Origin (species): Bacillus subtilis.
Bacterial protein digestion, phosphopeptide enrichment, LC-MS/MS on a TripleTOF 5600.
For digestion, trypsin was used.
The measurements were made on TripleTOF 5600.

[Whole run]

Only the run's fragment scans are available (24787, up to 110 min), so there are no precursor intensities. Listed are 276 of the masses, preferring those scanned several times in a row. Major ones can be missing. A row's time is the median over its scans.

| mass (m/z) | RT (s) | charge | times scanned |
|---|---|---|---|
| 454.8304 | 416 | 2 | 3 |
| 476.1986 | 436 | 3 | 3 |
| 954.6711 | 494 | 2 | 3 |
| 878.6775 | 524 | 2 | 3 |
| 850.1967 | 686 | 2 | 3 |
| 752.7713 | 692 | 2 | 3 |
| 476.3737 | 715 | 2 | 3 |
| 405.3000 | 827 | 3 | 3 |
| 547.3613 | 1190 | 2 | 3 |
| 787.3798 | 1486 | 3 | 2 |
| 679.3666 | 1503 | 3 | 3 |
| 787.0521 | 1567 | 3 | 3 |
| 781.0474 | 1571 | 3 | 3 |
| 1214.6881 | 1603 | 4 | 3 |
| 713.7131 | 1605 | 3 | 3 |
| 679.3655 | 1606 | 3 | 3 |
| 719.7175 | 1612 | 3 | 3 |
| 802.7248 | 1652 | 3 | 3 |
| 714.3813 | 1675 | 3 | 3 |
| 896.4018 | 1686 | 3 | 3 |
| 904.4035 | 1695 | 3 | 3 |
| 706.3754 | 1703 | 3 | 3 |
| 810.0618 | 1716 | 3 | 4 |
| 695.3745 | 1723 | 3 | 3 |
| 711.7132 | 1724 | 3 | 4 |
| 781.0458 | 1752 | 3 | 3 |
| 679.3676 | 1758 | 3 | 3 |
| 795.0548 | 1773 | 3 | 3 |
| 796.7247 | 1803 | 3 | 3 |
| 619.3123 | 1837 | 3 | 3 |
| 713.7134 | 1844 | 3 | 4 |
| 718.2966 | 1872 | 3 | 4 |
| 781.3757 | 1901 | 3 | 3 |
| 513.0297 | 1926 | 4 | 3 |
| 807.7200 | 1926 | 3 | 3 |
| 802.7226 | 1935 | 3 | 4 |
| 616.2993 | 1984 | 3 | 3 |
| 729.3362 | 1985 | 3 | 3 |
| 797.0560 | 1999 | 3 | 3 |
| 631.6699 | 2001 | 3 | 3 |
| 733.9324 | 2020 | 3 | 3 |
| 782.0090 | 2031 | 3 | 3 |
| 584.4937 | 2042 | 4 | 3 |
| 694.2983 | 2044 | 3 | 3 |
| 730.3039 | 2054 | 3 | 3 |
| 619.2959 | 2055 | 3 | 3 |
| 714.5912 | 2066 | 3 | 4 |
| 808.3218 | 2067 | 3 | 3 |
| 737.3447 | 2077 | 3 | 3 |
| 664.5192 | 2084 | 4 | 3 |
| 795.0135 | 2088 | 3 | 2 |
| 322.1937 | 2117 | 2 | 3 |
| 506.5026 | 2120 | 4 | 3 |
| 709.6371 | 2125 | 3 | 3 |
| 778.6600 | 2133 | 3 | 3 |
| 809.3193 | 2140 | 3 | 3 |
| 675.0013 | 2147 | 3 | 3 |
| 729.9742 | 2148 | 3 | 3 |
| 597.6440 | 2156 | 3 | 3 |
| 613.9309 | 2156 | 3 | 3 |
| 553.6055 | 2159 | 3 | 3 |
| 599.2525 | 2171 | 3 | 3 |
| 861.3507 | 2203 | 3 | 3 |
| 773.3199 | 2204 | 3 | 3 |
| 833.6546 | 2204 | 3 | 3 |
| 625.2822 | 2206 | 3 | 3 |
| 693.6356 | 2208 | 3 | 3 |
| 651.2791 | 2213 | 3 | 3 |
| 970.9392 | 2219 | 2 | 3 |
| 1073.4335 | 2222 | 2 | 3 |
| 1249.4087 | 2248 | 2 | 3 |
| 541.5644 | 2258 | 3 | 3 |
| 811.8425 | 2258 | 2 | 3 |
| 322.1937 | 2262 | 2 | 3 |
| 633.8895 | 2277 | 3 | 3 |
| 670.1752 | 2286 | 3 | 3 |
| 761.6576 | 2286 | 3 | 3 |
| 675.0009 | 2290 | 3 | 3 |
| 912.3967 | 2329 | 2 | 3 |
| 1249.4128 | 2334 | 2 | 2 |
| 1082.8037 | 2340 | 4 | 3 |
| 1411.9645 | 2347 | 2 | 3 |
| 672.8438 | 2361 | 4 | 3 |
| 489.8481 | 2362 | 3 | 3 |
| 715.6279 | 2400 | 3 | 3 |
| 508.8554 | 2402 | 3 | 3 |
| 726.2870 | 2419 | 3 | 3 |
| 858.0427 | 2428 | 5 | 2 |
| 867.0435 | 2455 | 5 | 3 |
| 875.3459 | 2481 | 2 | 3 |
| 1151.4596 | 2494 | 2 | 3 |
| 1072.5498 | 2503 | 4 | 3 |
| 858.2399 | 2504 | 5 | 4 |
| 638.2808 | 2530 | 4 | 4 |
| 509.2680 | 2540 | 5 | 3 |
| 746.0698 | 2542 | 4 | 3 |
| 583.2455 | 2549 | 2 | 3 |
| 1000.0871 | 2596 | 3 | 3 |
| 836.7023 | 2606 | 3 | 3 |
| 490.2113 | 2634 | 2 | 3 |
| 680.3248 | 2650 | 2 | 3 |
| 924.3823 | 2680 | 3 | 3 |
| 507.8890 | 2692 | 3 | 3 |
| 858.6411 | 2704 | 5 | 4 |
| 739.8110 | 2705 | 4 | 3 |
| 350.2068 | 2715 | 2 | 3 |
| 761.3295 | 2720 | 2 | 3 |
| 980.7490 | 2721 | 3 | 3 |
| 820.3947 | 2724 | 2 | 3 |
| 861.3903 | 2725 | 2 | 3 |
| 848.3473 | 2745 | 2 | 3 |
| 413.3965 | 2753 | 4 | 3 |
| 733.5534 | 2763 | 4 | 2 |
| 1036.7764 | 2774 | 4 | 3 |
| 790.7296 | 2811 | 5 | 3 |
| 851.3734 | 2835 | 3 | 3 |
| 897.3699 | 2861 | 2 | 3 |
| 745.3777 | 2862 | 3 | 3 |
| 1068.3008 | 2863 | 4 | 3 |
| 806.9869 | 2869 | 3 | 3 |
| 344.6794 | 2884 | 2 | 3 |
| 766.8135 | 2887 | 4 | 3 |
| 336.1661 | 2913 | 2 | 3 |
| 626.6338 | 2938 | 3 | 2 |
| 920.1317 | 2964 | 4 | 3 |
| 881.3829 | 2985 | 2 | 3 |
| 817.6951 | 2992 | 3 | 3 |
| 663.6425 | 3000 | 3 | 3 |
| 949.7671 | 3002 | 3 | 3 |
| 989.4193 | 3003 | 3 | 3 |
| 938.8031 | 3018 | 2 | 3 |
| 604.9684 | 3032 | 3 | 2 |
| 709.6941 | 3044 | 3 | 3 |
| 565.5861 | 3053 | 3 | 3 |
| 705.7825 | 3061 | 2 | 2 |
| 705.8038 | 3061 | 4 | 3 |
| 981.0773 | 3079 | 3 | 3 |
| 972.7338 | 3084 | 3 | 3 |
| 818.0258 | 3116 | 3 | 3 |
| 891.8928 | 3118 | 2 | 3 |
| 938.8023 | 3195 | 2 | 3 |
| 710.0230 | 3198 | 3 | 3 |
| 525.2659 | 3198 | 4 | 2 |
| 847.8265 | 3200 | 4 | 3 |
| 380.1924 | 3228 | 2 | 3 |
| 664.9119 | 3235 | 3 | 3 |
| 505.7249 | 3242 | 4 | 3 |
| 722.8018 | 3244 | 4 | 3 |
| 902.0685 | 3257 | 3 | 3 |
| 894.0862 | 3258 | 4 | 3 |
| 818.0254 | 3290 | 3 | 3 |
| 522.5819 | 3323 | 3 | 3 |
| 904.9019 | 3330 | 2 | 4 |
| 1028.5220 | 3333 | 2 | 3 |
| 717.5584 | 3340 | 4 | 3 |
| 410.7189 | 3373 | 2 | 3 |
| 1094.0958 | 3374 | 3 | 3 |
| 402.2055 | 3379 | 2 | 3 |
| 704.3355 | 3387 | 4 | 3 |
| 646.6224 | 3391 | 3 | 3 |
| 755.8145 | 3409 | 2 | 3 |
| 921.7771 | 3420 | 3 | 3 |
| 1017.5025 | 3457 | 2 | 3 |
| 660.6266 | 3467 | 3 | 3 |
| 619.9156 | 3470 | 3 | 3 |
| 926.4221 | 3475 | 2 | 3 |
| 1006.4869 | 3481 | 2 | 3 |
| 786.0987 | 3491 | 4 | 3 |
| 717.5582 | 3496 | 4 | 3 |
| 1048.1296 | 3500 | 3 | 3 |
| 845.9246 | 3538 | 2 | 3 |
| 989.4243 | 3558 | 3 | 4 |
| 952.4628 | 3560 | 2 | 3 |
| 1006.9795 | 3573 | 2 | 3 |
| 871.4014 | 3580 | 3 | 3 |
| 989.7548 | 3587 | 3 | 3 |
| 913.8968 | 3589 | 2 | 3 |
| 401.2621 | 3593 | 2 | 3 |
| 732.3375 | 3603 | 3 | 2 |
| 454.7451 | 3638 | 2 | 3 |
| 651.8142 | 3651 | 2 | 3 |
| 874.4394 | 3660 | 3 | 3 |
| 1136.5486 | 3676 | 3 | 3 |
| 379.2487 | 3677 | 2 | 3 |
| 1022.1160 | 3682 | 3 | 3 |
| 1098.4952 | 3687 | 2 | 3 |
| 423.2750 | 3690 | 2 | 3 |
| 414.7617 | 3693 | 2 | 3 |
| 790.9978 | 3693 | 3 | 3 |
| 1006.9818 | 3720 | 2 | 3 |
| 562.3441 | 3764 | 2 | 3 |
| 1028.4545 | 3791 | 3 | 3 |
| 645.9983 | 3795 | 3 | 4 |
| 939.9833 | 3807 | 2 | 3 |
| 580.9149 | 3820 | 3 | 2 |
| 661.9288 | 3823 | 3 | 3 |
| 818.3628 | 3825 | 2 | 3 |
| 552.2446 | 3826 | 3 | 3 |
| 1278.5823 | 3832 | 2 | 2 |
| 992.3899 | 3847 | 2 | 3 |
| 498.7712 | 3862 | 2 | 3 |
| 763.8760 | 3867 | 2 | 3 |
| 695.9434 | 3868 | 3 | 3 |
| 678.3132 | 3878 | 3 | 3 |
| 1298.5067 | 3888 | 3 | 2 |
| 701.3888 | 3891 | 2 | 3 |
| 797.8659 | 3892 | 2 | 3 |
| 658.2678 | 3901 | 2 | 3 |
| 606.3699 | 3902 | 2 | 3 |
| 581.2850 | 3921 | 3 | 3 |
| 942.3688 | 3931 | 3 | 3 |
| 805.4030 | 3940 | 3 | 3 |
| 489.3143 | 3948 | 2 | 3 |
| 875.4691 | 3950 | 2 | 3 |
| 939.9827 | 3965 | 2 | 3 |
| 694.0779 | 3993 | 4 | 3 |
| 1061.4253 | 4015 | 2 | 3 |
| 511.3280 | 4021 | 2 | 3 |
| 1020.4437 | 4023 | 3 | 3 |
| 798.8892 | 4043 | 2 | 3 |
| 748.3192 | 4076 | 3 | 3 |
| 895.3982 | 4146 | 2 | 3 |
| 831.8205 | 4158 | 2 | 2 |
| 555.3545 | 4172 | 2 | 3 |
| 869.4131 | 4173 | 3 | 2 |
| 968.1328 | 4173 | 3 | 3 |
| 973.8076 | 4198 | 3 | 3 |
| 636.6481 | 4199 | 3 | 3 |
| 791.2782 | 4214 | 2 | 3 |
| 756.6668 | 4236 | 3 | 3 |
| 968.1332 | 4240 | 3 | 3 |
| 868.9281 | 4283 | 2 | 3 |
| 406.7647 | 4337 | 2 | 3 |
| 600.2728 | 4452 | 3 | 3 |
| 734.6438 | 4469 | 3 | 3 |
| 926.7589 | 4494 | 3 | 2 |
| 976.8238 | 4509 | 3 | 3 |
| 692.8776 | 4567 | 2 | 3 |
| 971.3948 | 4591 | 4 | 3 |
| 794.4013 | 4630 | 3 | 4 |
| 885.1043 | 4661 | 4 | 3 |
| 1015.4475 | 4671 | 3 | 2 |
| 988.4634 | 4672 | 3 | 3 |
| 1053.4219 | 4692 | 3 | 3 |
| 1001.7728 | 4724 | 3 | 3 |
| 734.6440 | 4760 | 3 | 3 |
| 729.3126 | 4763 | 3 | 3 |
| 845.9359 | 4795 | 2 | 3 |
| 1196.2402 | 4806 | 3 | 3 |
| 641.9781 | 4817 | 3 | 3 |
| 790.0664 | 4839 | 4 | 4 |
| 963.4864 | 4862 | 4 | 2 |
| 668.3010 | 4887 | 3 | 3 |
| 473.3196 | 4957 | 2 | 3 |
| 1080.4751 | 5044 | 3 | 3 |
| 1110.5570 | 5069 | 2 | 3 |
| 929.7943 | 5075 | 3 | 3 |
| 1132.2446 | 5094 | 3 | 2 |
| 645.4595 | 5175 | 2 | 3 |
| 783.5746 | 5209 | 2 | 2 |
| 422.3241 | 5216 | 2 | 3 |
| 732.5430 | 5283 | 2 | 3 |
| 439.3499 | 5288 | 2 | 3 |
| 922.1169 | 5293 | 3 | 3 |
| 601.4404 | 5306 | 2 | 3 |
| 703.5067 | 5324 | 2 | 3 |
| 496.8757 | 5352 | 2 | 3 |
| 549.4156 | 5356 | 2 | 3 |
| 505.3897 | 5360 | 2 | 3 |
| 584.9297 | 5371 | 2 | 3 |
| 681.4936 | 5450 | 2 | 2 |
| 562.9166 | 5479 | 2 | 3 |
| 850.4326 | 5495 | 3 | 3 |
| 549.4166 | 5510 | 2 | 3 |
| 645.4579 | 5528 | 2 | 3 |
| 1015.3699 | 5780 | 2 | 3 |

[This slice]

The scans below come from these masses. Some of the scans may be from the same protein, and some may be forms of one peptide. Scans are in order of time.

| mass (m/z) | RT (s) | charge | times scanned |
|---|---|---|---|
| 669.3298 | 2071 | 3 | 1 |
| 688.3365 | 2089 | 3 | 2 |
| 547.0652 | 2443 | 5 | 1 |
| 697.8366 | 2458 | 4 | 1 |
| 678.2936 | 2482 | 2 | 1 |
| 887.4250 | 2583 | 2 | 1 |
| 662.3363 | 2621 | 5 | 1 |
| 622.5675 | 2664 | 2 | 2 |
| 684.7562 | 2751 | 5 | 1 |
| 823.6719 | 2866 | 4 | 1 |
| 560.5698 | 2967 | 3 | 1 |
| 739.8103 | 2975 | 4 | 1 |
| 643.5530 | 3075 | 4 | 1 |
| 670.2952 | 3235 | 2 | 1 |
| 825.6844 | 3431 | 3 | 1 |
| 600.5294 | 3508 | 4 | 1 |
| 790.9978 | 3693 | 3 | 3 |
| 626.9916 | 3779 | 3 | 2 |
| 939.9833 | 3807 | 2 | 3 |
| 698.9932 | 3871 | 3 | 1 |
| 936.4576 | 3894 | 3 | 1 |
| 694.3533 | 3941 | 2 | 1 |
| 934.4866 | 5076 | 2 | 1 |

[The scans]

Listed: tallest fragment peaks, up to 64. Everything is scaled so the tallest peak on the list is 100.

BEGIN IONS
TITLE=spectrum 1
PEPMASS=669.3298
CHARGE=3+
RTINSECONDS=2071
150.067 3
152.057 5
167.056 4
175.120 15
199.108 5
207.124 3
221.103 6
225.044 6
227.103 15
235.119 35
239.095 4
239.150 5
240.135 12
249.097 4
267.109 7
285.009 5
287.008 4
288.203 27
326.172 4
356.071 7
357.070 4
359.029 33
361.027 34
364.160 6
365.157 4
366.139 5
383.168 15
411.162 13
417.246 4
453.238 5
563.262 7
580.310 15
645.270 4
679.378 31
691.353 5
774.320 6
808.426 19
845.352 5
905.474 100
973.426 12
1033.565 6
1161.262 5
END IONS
Proposed peptides:
1. GSEHPHEAQKPEVYELR: 99%
From: Large ribosomal subunit protein uL13 (rplM, P70974)
Assigned peaks: 905.474 (y7); 235.119 (HP internal); 679.378 (y5); 288.203 (y2); 808.426 (y6); 383.168 (a4); 227.103 (PE internal); 175.120 (y1); 580.310 (y4); 411.162 (b4); 973.426 (b9); 563.262 (PHEAQ internal); 267.109 (EH internal); 774.320 (b7); 1033.565 (y8); 364.160 (EHP internal); 453.238 (y7++); 845.352 (b8); 199.108 (PE-CO internal); 691.353 (PHEAQK internal); 645.270 (b6); 326.172 (PEV internal); 249.097 (EH-H2O internal); 417.246 (y3); 207.124 (HP-CO internal)

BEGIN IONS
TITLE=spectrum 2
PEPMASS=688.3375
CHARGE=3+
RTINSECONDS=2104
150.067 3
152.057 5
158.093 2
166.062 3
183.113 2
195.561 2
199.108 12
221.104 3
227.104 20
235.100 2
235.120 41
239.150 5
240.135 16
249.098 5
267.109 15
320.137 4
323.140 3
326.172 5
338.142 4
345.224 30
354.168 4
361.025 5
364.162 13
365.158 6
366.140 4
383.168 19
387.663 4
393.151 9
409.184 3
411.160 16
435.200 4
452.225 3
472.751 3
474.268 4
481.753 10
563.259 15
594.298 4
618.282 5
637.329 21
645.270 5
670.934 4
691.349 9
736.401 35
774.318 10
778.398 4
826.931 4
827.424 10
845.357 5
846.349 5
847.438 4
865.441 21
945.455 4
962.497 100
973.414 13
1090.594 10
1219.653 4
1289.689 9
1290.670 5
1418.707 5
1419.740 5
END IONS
Compared with scan 1, the neutral mass is about 57.02 Da heavier. Shared peaks include that scan's b4, b6, b7, b8 and b9. Moved by the same mass: scan 1's y2 to 345.224 (y3 here), y3 to 474.268 (y4 here), y4 to 637.329 (y5 here), y5 to 736.401 (y6 here), y6 to 865.441 (y7 here).
Proposed peptides:
1. GSEHPHEAQKPEVYELRG: 99%
From: Large ribosomal subunit protein uL13 (rplM, P70974)
Assigned peaks: 962.497 (y8); 235.120 (HP internal); 736.401 (y6); 345.224 (y3); 637.329 (y5); 865.441 (y7); 227.104 (PE internal); 383.168 (a4); 411.160 (b4); 563.259 (PHEAQ internal); 267.109 (EH internal); 364.162 (EHP internal); 973.414 (b9); 199.108 (PE-CO internal); 1090.594 (y9); 481.753 (y8++); 774.318 (b7); 393.151 (b4-H2O); 1289.689 (y11); 326.172 (PEV internal); 618.282 (PEVYE internal); 249.098 (EH-H2O internal); 845.357 (b8); 645.270 (b6); 435.200 (PHEA internal); 474.268 (y4); 826.931 (y14++); 847.438 (y7-H2O); 387.663 (b7++); 778.398 (y13++); 472.751 (y8-H2O++); 323.140 (b6++)

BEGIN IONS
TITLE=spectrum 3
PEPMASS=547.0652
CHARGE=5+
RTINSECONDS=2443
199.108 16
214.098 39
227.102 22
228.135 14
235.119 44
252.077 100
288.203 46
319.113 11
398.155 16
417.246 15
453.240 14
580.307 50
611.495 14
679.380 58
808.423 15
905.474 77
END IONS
Against scan 1, the neutral mass is about 725.32 Da heavier. Shared peaks include that scan's y2, y3, y4, y5, y6, y7 and y7++.
Proposed peptides:
1. LNVYRGS(ph)EHPHEAQKPEVYELR: 65%
2. LNVY(ph)RGSEHPHEAQKPEVYELR: 25%
From: Large ribosomal subunit protein uL13 (rplM, P70974)
Assigned peaks for the leading candidate: 905.474 (y7); 679.380 (y5); 580.307 (y4); 288.203 (y2); 235.119 (HP internal); 227.102 (PE internal); 199.108 (PE-CO internal); 417.246 (y3); 808.423 (y6); 453.240 (y7++); 228.135 (b2)

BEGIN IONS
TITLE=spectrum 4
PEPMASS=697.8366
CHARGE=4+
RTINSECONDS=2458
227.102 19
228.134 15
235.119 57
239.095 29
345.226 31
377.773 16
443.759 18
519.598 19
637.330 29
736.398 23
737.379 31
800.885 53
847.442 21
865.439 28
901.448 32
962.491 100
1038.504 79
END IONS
Relative to scan 2, the neutral mass is about 725.33 Da heavier. Shared peaks include that scan's y3, y5, y6, y7 and y8.
Proposed peptides:
1. LNVYRGS(ph)EHPHEAQKPEVYELRG: 90%
From: Large ribosomal subunit protein uL13 (rplM, P70974)
Assigned peaks: 962.491 (y8); 1038.504 (b9-H3PO4); 235.119 (HP internal); 800.885 (b14-H3PO4++); 901.448 (b8-H3PO4); 345.226 (y3); 637.330 (y5); 865.439 (y7); 736.398 (y6); 227.102 (PE internal); 228.134 (b2)

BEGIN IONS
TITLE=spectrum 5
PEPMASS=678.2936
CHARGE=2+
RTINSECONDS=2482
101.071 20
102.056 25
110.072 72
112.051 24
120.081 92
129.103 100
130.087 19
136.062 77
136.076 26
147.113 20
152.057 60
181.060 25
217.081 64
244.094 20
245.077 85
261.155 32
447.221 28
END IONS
Proposed peptides:
1. DEFEQM(ox)IADNK: 90%
From: Guanylate kinase (gmk, O34328)
Assigned peaks: 129.103 (y1-H2O); 120.081 (immonium F); 245.077 (b2); 217.081 (a2); 261.155 (y2); 447.221 (y4); 102.056 (immonium E); 147.113 (y1); 101.071 (immonium Q); 130.087 (y1-NH3)

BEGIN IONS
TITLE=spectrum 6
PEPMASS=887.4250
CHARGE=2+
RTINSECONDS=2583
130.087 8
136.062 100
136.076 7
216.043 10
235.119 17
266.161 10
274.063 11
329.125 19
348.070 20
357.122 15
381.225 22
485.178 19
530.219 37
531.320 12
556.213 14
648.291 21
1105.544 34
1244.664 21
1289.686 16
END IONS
Proposed peptides:
1. Y(ph)IQAITQTEDDRIK: 90%
From: Uncharacterized protein YvyG (yvyG, P39808)
Assigned peaks: 1105.544 (y9); 329.125 (a2); 485.178 (b3); 1289.686 (y11); 357.122 (b2); 556.213 (b4); 531.320 (y4); 216.043 (a1); 130.087 (y1-NH3); 136.076 (immonium Y)

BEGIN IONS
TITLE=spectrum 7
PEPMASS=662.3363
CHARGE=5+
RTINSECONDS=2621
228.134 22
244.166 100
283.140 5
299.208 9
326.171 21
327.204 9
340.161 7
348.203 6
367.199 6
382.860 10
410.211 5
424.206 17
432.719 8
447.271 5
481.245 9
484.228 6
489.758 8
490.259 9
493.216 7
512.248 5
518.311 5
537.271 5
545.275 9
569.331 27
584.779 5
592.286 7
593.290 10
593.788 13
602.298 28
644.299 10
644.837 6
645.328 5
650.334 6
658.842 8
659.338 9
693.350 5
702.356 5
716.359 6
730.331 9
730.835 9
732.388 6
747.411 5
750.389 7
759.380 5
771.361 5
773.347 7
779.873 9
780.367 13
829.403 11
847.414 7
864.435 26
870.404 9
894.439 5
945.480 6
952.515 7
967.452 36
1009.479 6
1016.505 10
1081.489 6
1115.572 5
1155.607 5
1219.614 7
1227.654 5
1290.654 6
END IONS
Proposed peptides:
1. HSKPTQANPQGGISNQEAPIHVSNVM(ox)PLDPK: 99%
From: Large ribosomal subunit protein uL24 (rplX, P0CI78)
Assigned peaks: 244.166 (y2); 602.298 (b12++); 569.331 (y5); 864.435 (b8); 228.134 (GGI internal); 326.171 (PLD internal); 424.206 (b8-NH3++); 593.788 (b12-NH3++); 382.860 (b11+++); 593.290 (b12-H2O++); 1016.505 (y9); 481.245 (b9++); 545.275 (b10++); 327.204 (KPT internal); 659.338 (b13++ isotope); 658.842 (b13++); 432.719 (b8++); 592.286 (b17+++); 847.414 (b8-NH3); 750.389 (b7); 340.161 (NPQ internal); 952.515 (y9-CH4SO); 348.203 (PIH internal); 650.334 (b13-NH3++); 716.359 (y6); 732.388 (b7-H2O); 759.380 (b15++); 512.248 (PTQAN internal); 702.356 (b14++); 693.350 (b14-H2O++); 283.140 (ANP internal); 1115.572 (y10); 447.271 (PIHV internal)

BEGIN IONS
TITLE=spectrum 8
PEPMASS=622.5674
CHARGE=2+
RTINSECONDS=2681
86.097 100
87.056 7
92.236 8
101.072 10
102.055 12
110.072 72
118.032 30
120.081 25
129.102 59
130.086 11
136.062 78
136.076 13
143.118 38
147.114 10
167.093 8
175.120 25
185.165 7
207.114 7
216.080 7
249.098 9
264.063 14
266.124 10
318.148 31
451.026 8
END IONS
Proposed peptides: no peptide assigned

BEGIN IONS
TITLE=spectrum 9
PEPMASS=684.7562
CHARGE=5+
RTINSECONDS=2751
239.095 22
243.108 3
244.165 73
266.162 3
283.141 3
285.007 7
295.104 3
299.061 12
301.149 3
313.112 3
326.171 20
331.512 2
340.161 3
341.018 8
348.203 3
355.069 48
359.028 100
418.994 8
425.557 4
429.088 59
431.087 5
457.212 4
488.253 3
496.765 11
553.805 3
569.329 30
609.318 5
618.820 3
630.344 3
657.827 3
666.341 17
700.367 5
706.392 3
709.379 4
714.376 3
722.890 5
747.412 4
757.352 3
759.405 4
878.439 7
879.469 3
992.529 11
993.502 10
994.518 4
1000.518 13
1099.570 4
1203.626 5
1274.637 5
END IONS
Proposed peptides:
1. KHSKPTQANPQGGISNQEAPIHVSNVMPLDPK: 90%
From: Large ribosomal subunit protein uL24 (rplX, P0CI78)
Assigned peaks: 244.165 (y2); 569.329 (y5); 326.171 (PLD internal); 666.341 (b13++); 1000.518 (y9); 992.529 (b9); 496.765 (b9++); 878.439 (b17-H2O++); 700.367 (y6); 722.890 (b14++); 1274.637 (b12); 609.318 (b11++); 457.212 (MPLD internal); 1099.570 (y10); 425.557 (b12+++); 759.405 (y14++); 618.820 (y11++); 657.827 (b13-NH3++); 348.203 (PIH internal); 488.253 (b9-NH3++); 301.149 (TQA internal); 714.376 (b14-NH3++); 243.108 (QGG internal); 283.141 (ANP internal); 266.162 (b2); 340.161 (NPQ internal); 331.512 (b9+++)

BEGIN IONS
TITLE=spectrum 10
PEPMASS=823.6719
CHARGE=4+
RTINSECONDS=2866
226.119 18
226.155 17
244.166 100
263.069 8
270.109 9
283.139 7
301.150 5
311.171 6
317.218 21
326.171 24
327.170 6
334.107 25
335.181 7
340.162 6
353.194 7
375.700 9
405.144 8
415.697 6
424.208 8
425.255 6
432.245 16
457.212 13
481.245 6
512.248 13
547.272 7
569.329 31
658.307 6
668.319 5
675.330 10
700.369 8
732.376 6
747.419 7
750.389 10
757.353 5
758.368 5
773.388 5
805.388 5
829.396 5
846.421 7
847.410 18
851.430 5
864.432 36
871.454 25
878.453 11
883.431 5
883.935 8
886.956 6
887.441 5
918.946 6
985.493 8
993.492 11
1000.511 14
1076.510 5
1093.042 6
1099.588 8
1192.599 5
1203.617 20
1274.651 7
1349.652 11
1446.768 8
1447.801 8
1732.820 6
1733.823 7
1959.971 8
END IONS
Against scan 7, this peptide measures about 15.99 Da lighter. Recurring here: that scan's b7, b8, b9++, y2 and y5. Shifted by that mass: that scan's y6 to 700.369, y9 to 1000.511, y10 to 1099.588.
Proposed peptides:
1. HSKPTQANPQGGISNQEAPIHVSNVMPLDPK: 90%
From: Large ribosomal subunit protein uL24 (rplX, P0CI78)
Assigned peaks: 244.166 (y2); 864.432 (b8); 569.329 (y5); 326.171 (PLD internal); 847.410 (b8-NH3); 226.155 (y2-H2O); 1000.511 (y9); 512.248 (PTQAN internal); 457.212 (MPLD internal); 750.389 (b7); 375.700 (b7++); 1446.768 (y13); 700.369 (y6); 1099.588 (y10); 424.208 (b8-NH3++); 335.181 (b3-H2O); 283.139 (ANP internal); 353.194 (b3); 846.421 (b8-H2O); 340.162 (NPQ internal); 481.245 (b9++); 732.376 (b7-H2O); 301.150 (TQA internal)

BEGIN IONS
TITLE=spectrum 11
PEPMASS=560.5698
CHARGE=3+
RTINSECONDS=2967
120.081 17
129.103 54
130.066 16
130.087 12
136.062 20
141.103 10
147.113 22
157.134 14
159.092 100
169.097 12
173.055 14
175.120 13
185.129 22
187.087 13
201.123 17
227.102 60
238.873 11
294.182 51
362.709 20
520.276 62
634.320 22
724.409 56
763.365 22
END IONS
Proposed peptides:
1. DGGNNDTGWENPEFK: 90%
From: Oligopeptide ABC transporter periplasmic oligopeptide-binding protein OppA (oppA, A0A165B611)
Assigned peaks: 159.092 (immonium W); 520.276 (y4); 227.102 (PE internal); 129.103 (y1-H2O); 294.182 (y2); 763.365 (y6); 147.113 (y1); 634.320 (y5); 120.081 (immonium F); 173.055 (b2); 130.087 (y1-NH3)

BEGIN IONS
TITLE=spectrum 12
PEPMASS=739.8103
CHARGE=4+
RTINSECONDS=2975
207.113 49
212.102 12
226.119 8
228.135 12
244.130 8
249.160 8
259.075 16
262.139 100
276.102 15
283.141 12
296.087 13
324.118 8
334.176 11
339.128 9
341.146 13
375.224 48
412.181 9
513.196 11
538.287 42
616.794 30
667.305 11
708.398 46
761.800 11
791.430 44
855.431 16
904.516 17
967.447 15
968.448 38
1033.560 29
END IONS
Proposed peptides: none found

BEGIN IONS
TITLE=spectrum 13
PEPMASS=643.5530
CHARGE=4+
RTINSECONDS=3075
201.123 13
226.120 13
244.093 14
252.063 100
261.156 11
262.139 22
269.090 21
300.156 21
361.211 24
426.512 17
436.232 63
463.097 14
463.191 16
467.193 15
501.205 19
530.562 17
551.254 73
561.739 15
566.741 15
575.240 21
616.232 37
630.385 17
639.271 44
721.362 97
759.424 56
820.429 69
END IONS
Proposed peptides:
1. RDNDDATHSHQFM(ox)QIEGLVVDK: 90%
From: Phenylalanine--tRNA ligase alpha subunit (pheS, P17921)
Assigned peaks: 759.424 (y7); 639.271 (b11++); 616.232 (b5); 361.211 (y3); 262.139 (y2); 300.156 (IEG internal); 575.240 (b10++); 501.205 (b4); 630.385 (y6); 426.512 (b11+++); 463.191 (b8++)

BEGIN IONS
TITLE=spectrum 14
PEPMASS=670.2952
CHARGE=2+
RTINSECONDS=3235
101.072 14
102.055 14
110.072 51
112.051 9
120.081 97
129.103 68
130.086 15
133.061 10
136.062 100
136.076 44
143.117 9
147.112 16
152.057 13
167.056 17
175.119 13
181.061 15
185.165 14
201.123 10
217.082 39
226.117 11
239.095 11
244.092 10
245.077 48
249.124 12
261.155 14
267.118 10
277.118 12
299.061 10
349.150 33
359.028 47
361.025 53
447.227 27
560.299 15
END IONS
Against scan 5, the neutral mass is about 16.00 Da lighter. The peaks in common include scan 5's b2, y1 and y2.
Proposed peptides:
1. DEFEQMIADNK: 99%
From: Guanylate kinase (gmk, O34328)
Assigned peaks: 120.081 (immonium F); 129.103 (y1-H2O); 245.077 (b2); 217.082 (a2); 147.112 (y1); 130.086 (y1-NH3); 560.299 (y5); 102.055 (immonium E); 101.072 (immonium Q); 261.155 (y2)

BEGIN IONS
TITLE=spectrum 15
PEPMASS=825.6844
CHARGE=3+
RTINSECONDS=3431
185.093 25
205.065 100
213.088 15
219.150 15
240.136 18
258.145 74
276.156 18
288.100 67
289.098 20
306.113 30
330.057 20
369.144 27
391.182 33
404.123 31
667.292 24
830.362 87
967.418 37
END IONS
Proposed peptides:
1. M(ox)GTIVC(cam)QDC(cam)NEAIHYFEDEK: 90%
From: Uncharacterized protein YkzW (ykzW, C0H410)
Assigned peaks: 205.065 (b2); 830.362 (y6); 258.145 (y2-H2O); 288.100 (b3-H2O); 967.418 (y7); 391.182 (y3); 404.123 (C(cam)QD internal); 306.113 (b3); 667.292 (y5); 289.098 (C(cam)Q internal); 276.156 (y2)

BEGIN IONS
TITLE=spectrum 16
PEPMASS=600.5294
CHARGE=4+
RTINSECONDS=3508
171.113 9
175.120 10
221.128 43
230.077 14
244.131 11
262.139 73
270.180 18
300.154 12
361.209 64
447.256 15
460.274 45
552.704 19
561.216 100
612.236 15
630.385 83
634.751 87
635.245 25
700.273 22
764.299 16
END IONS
Relative to scan 13, the neutral mass is about 172.09 Da lighter. Shared peaks include scan 13's y2, y3 and y6.
Proposed peptides:
1. DNDDATHSHQFMQIEGLVVDK: 90%
From: Phenylalanine--tRNA ligase alpha subunit (pheS, P17921)
Assigned peaks: 561.216 (b10++); 634.751 (b11++); 630.385 (y6); 262.139 (y2); 361.209 (y3); 460.274 (y4); 700.273 (b12++); 552.704 (b10-NH3++); 270.180 (GLV internal); 764.299 (b13++); 230.077 (b2); 300.154 (IEG internal); 244.131 (y2-H2O); 171.113 (GL internal)

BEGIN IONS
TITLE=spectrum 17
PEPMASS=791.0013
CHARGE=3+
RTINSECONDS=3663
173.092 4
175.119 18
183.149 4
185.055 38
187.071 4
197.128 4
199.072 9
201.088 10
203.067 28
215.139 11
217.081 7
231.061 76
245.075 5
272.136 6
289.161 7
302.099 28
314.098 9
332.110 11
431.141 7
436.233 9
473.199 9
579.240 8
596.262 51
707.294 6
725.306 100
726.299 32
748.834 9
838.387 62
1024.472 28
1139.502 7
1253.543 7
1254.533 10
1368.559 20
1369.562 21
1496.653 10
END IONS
Proposed peptides:
1. DDAEDTDIKDNDWIEC(cam)FNR: 99%
From: Nitrate reductase alpha chain (narG, P42175)
Assigned peaks: 725.306 (y5); 231.061 (b2); 838.387 (y6); 596.262 (y4); 1024.472 (y7); 302.099 (b3); 203.067 (a2); 1369.562 (y10 isotope); 1368.559 (y10); 175.119 (y1); 332.110 (DTD internal); 201.088 (AE internal); 1496.653 (y11); 436.233 (y3); 199.072 (DT-H2O internal); 314.098 (DTD-H2O internal); 748.834 (y11++); 473.199 (KDND internal); 579.240 (y4-NH3); 1139.502 (y8); 1253.543 (y9); 289.161 (y2); 217.081 (DT internal); 431.141 (b4); 707.294 (y5-H2O); 272.136 (y2-NH3); 245.075 (ED internal); 173.092 (AE-CO internal); 187.071 (DA internal)

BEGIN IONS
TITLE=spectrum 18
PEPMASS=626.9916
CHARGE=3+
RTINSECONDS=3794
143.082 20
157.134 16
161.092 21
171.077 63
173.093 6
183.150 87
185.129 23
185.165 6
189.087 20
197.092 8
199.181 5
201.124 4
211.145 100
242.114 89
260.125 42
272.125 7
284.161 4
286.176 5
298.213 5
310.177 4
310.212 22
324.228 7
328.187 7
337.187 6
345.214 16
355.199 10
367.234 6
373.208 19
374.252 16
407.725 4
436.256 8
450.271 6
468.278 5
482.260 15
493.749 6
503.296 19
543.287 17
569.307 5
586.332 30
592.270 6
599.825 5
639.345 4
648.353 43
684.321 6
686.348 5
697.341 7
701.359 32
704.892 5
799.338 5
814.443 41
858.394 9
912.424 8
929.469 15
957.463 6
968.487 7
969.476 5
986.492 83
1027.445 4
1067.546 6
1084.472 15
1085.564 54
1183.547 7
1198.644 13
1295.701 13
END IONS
Proposed peptides:
1. STALLPLVGDIDT(ph)ERAK: 99%
From: RsbT co-antagonist protein RsbRB (rsbRB, O34860)
Assigned peaks: 211.145 (LP internal); 242.114 (b3-H2O); 183.150 (LP-CO internal); 986.492 (y9-H3PO4); 171.077 (b2-H2O); 1085.564 (y10-H3PO4); 648.353 (y12-H3PO4++); 260.125 (b3); 814.443 (y7-H3PO4); 701.359 (y6-H3PO4); 586.332 (y5-H3PO4); 185.129 (AL internal); 310.212 (PLV internal); 161.092 (a2); 189.087 (b2); 373.208 (b4); 503.296 (y4); 543.287 (y10-H3PO4++); 345.214 (a4); 374.252 (y3); 157.134 (AL-CO internal); 929.469 (y8-H3PO4); 1084.472 (y9); 482.260 (PLVGD internal); 1295.701 (y12-H3PO4); 1198.644 (y11-H3PO4); 355.199 (b4-H2O); 912.424 (y7); 324.228 (LLP internal); 272.125 (VGD internal); 1183.547 (y10); 697.341 (y12++); 493.749 (y9-H3PO4++); 592.270 (y10++); 173.093 (TA internal); 367.234 (PLVG internal); 599.825 (y11-H3PO4++); 799.338 (y6); 298.213 (ALL internal); 286.176 (TAL internal); 704.892 (y13-H3PO4++); 468.278 (b5-H2O); 1027.445 (y8); 407.725 (y7-H3PO4++); 201.124 (y2-NH3)

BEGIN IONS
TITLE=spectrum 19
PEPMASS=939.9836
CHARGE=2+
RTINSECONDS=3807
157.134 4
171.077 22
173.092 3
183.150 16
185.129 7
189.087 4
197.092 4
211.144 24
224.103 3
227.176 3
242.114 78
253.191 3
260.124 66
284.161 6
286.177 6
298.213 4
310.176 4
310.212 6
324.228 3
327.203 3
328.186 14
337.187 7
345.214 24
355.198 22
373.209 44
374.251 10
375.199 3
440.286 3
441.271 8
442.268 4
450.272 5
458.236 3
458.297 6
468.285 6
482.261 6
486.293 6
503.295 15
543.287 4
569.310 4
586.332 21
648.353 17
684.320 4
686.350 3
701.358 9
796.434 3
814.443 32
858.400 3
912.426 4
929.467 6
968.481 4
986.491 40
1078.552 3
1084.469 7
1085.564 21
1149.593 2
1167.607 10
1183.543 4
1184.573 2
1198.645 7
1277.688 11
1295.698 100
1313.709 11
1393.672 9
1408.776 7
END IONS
Same neutral mass as scan 18, in a different charge state and at about the same time. Shared peaks include that scan's b2, b3, b4, y3, y4, y7, y9 and y10.
Proposed peptides:
1. STALLPLVGDIDT(ph)ERAK: 99%
From: RsbT co-antagonist protein RsbRB (rsbRB, O34860)
Assigned peaks: 1295.698 (y12-H3PO4); 242.114 (b3-H2O); 260.124 (b3); 373.209 (b4); 986.491 (y9-H3PO4); 814.443 (y7-H3PO4); 211.144 (LP internal); 345.214 (a4); 171.077 (b2-H2O); 355.198 (b4-H2O); 1085.564 (y10-H3PO4); 586.332 (y5-H3PO4); 648.353 (y12-H3PO4++); 183.150 (LP-CO internal); 503.295 (y4); 374.251 (y3); 1393.672 (y12); 701.358 (y6-H3PO4); 185.129 (AL internal); 1084.469 (y9); 1198.645 (y11-H3PO4); 1408.776 (y13-H3PO4); 310.212 (PLV internal); 468.285 (b5-H2O); 929.467 (y8-H3PO4); 482.261 (PLVGD internal); 286.177 (TAL internal); 486.293 (b5); 458.297 (a5); 912.426 (y7); 298.213 (ALL internal); 543.287 (y10-H3PO4++); 1183.543 (y10); 157.134 (AL-CO internal); 189.087 (b2); 173.092 (TA internal); 324.228 (LLP internal); 227.176 (LL internal)

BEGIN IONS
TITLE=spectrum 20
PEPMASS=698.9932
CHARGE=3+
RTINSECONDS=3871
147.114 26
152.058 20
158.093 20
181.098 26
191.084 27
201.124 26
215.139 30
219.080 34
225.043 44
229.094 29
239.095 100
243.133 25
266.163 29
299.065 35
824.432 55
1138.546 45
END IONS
Proposed peptides:
1. NNEDLEELENAIYTYHK: 90%
From: Uncharacterized protein YjcP (yjcP, O31638)
Assigned peaks: 824.432 (y6); 1138.546 (y9); 229.094 (b2); 266.163 (y2-H2O); 147.114 (y1)

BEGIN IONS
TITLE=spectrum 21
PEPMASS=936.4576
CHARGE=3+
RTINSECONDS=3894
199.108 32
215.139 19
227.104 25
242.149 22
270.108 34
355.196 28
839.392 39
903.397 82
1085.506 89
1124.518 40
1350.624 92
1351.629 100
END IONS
Proposed peptides:
1. SEVLHS(ph)GISIIQIPEGVEYGEGNTAK: 45%
2. S(ph)EVLHSGISIIQIPEGVEYGEGNTAK: 15%
3. something unlisted: 40%
From: Mannitol-specific phosphotransferase enzyme IIA component (mtlF, C0H3V2), if the peptide is right
Assigned peaks for the leading candidate: 1351.629 (y13 isotope); 1350.624 (y13); 1085.506 (b10-H2O); 903.397 (b8); 1124.518 (y11); 839.392 (y8); 199.108 (PE-CO internal); 227.104 (PE internal); 242.149 (IQ internal)

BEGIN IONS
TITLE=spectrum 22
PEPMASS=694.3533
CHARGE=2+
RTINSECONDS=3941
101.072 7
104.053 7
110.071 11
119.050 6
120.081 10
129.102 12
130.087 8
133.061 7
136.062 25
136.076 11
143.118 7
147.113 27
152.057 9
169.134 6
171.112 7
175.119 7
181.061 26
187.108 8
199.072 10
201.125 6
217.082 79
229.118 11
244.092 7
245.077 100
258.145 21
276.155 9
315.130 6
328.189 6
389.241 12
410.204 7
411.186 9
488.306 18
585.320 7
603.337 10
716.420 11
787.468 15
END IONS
Proposed peptides:
1. DELDQALDVIEK: 99%
From: 8-amino-7-oxononanoate synthase 1 (kbl, O31777)
Assigned peaks: 245.077 (b2); 217.082 (a2); 147.113 (y1); 258.145 (y2-H2O); 488.306 (y4); 129.102 (y1-H2O); 389.241 (y3); 229.118 (LD internal); 716.420 (y6); 603.337 (y5); 276.155 (y2); 130.087 (y1-NH3); 101.072 (immonium Q); 244.092 (DQ internal); 585.320 (y5-H2O); 328.189 (LDV internal); 315.130 (DQA internal); 201.125 (LD-CO internal)

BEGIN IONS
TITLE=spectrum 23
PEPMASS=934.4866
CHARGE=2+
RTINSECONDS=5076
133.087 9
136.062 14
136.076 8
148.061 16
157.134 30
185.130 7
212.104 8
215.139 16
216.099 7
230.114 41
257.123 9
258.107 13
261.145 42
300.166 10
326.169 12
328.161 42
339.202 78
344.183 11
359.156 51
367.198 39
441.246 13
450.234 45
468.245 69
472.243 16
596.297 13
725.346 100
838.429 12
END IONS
Proposed peptides:
1. (pyro)-QAAITQEITEIVGGAAALE: 90%
From: ATP synthase gamma chain (atpG, P37810)
Assigned peaks: 725.346 (b7); 339.202 (a4); 468.245 (b5); 359.156 (TQE internal); 450.234 (b5-H2O); 261.145 (y2); 230.114 (TQ internal); 367.198 (b4); 157.134 (AI-CO internal); 472.243 (ITQE internal); 148.061 (y1); 215.139 (IT internal); 258.107 (QE internal); 596.297 (b6); 326.169 (EIT-H2O internal); 838.429 (b8); 344.183 (EIT internal); 257.123 (GGAA internal); 212.104 (TQ-H2O internal); 185.130 (AI internal)

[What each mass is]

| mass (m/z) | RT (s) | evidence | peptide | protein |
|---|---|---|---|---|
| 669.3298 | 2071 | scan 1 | GSEHPHEAQKPEVYELR | rplM |
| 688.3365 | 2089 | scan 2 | GSEHPHEAQKPEVYELRG | rplM |
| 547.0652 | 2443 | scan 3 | LNVYRGS(ph)EHPHEAQKPEVYELR (site uncertain) | rplM |
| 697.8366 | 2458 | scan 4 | LNVYRGS(ph)EHPHEAQKPEVYELRG | rplM |
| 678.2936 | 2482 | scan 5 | DEFEQM(ox)IADNK | gmk |
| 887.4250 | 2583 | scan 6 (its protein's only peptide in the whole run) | Y(ph)IQAITQTEDDRIK | yvyG (rests on one peptide) |
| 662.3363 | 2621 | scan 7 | HSKPTQANPQGGISNQEAPIHVSNVM(ox)PLDPK | rplX |
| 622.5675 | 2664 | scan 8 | no label | - |
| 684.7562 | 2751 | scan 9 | KHSKPTQANPQGGISNQEAPIHVSNVMPLDPK | rplX |
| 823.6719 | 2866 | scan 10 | HSKPTQANPQGGISNQEAPIHVSNVMPLDPK | rplX |
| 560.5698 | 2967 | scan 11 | DGGNNDTGWENPEFK | oppA |
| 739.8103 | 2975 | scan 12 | no label | - |
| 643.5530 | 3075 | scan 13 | RDNDDATHSHQFM(ox)QIEGLVVDK | pheS |
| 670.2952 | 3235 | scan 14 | DEFEQMIADNK | gmk |
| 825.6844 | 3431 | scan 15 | M(ox)GTIVC(cam)QDC(cam)NEAIHYFEDEK | ykzW |
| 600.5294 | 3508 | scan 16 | DNDDATHSHQFMQIEGLVVDK | pheS |
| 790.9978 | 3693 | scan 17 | DDAEDTDIKDNDWIEC(cam)FNR | narG |
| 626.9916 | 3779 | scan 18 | STALLPLVGDIDT(ph)ERAK | rsbRB |
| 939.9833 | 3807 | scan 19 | STALLPLVGDIDT(ph)ERAK | rsbRB |
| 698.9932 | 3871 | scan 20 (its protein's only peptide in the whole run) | NNEDLEELENAIYTYHK | yjcP (rests on one peptide) |
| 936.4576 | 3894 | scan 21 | SEVLHS(ph)GISIIQIPEGVEYGEGNTAK (only a guess) | mtlF, if the peptide is right |
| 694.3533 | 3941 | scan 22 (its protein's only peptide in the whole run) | DELDQALDVIEK | kbl (rests on one peptide) |
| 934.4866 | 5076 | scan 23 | (pyro)-QAAITQEITEIVGGAAALE | atpG |

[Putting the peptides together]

- Scans 1, 2, 3 and 4: 4 peptides of Large ribosomal subunit protein uL13 (rplM, P70974). These scans cover residues 123-145 of its 145 residues.
- Scans 7, 9 and 10: 2 peptides of Large ribosomal subunit protein uL24 (rplX, P0CI78). These scans cover residues 43-74 of its 103 residues.
- Scans 13 and 16: 2 peptides of Phenylalanine--tRNA ligase alpha subunit (pheS, P17921). These scans cover residues 199-220 of its 344 residues.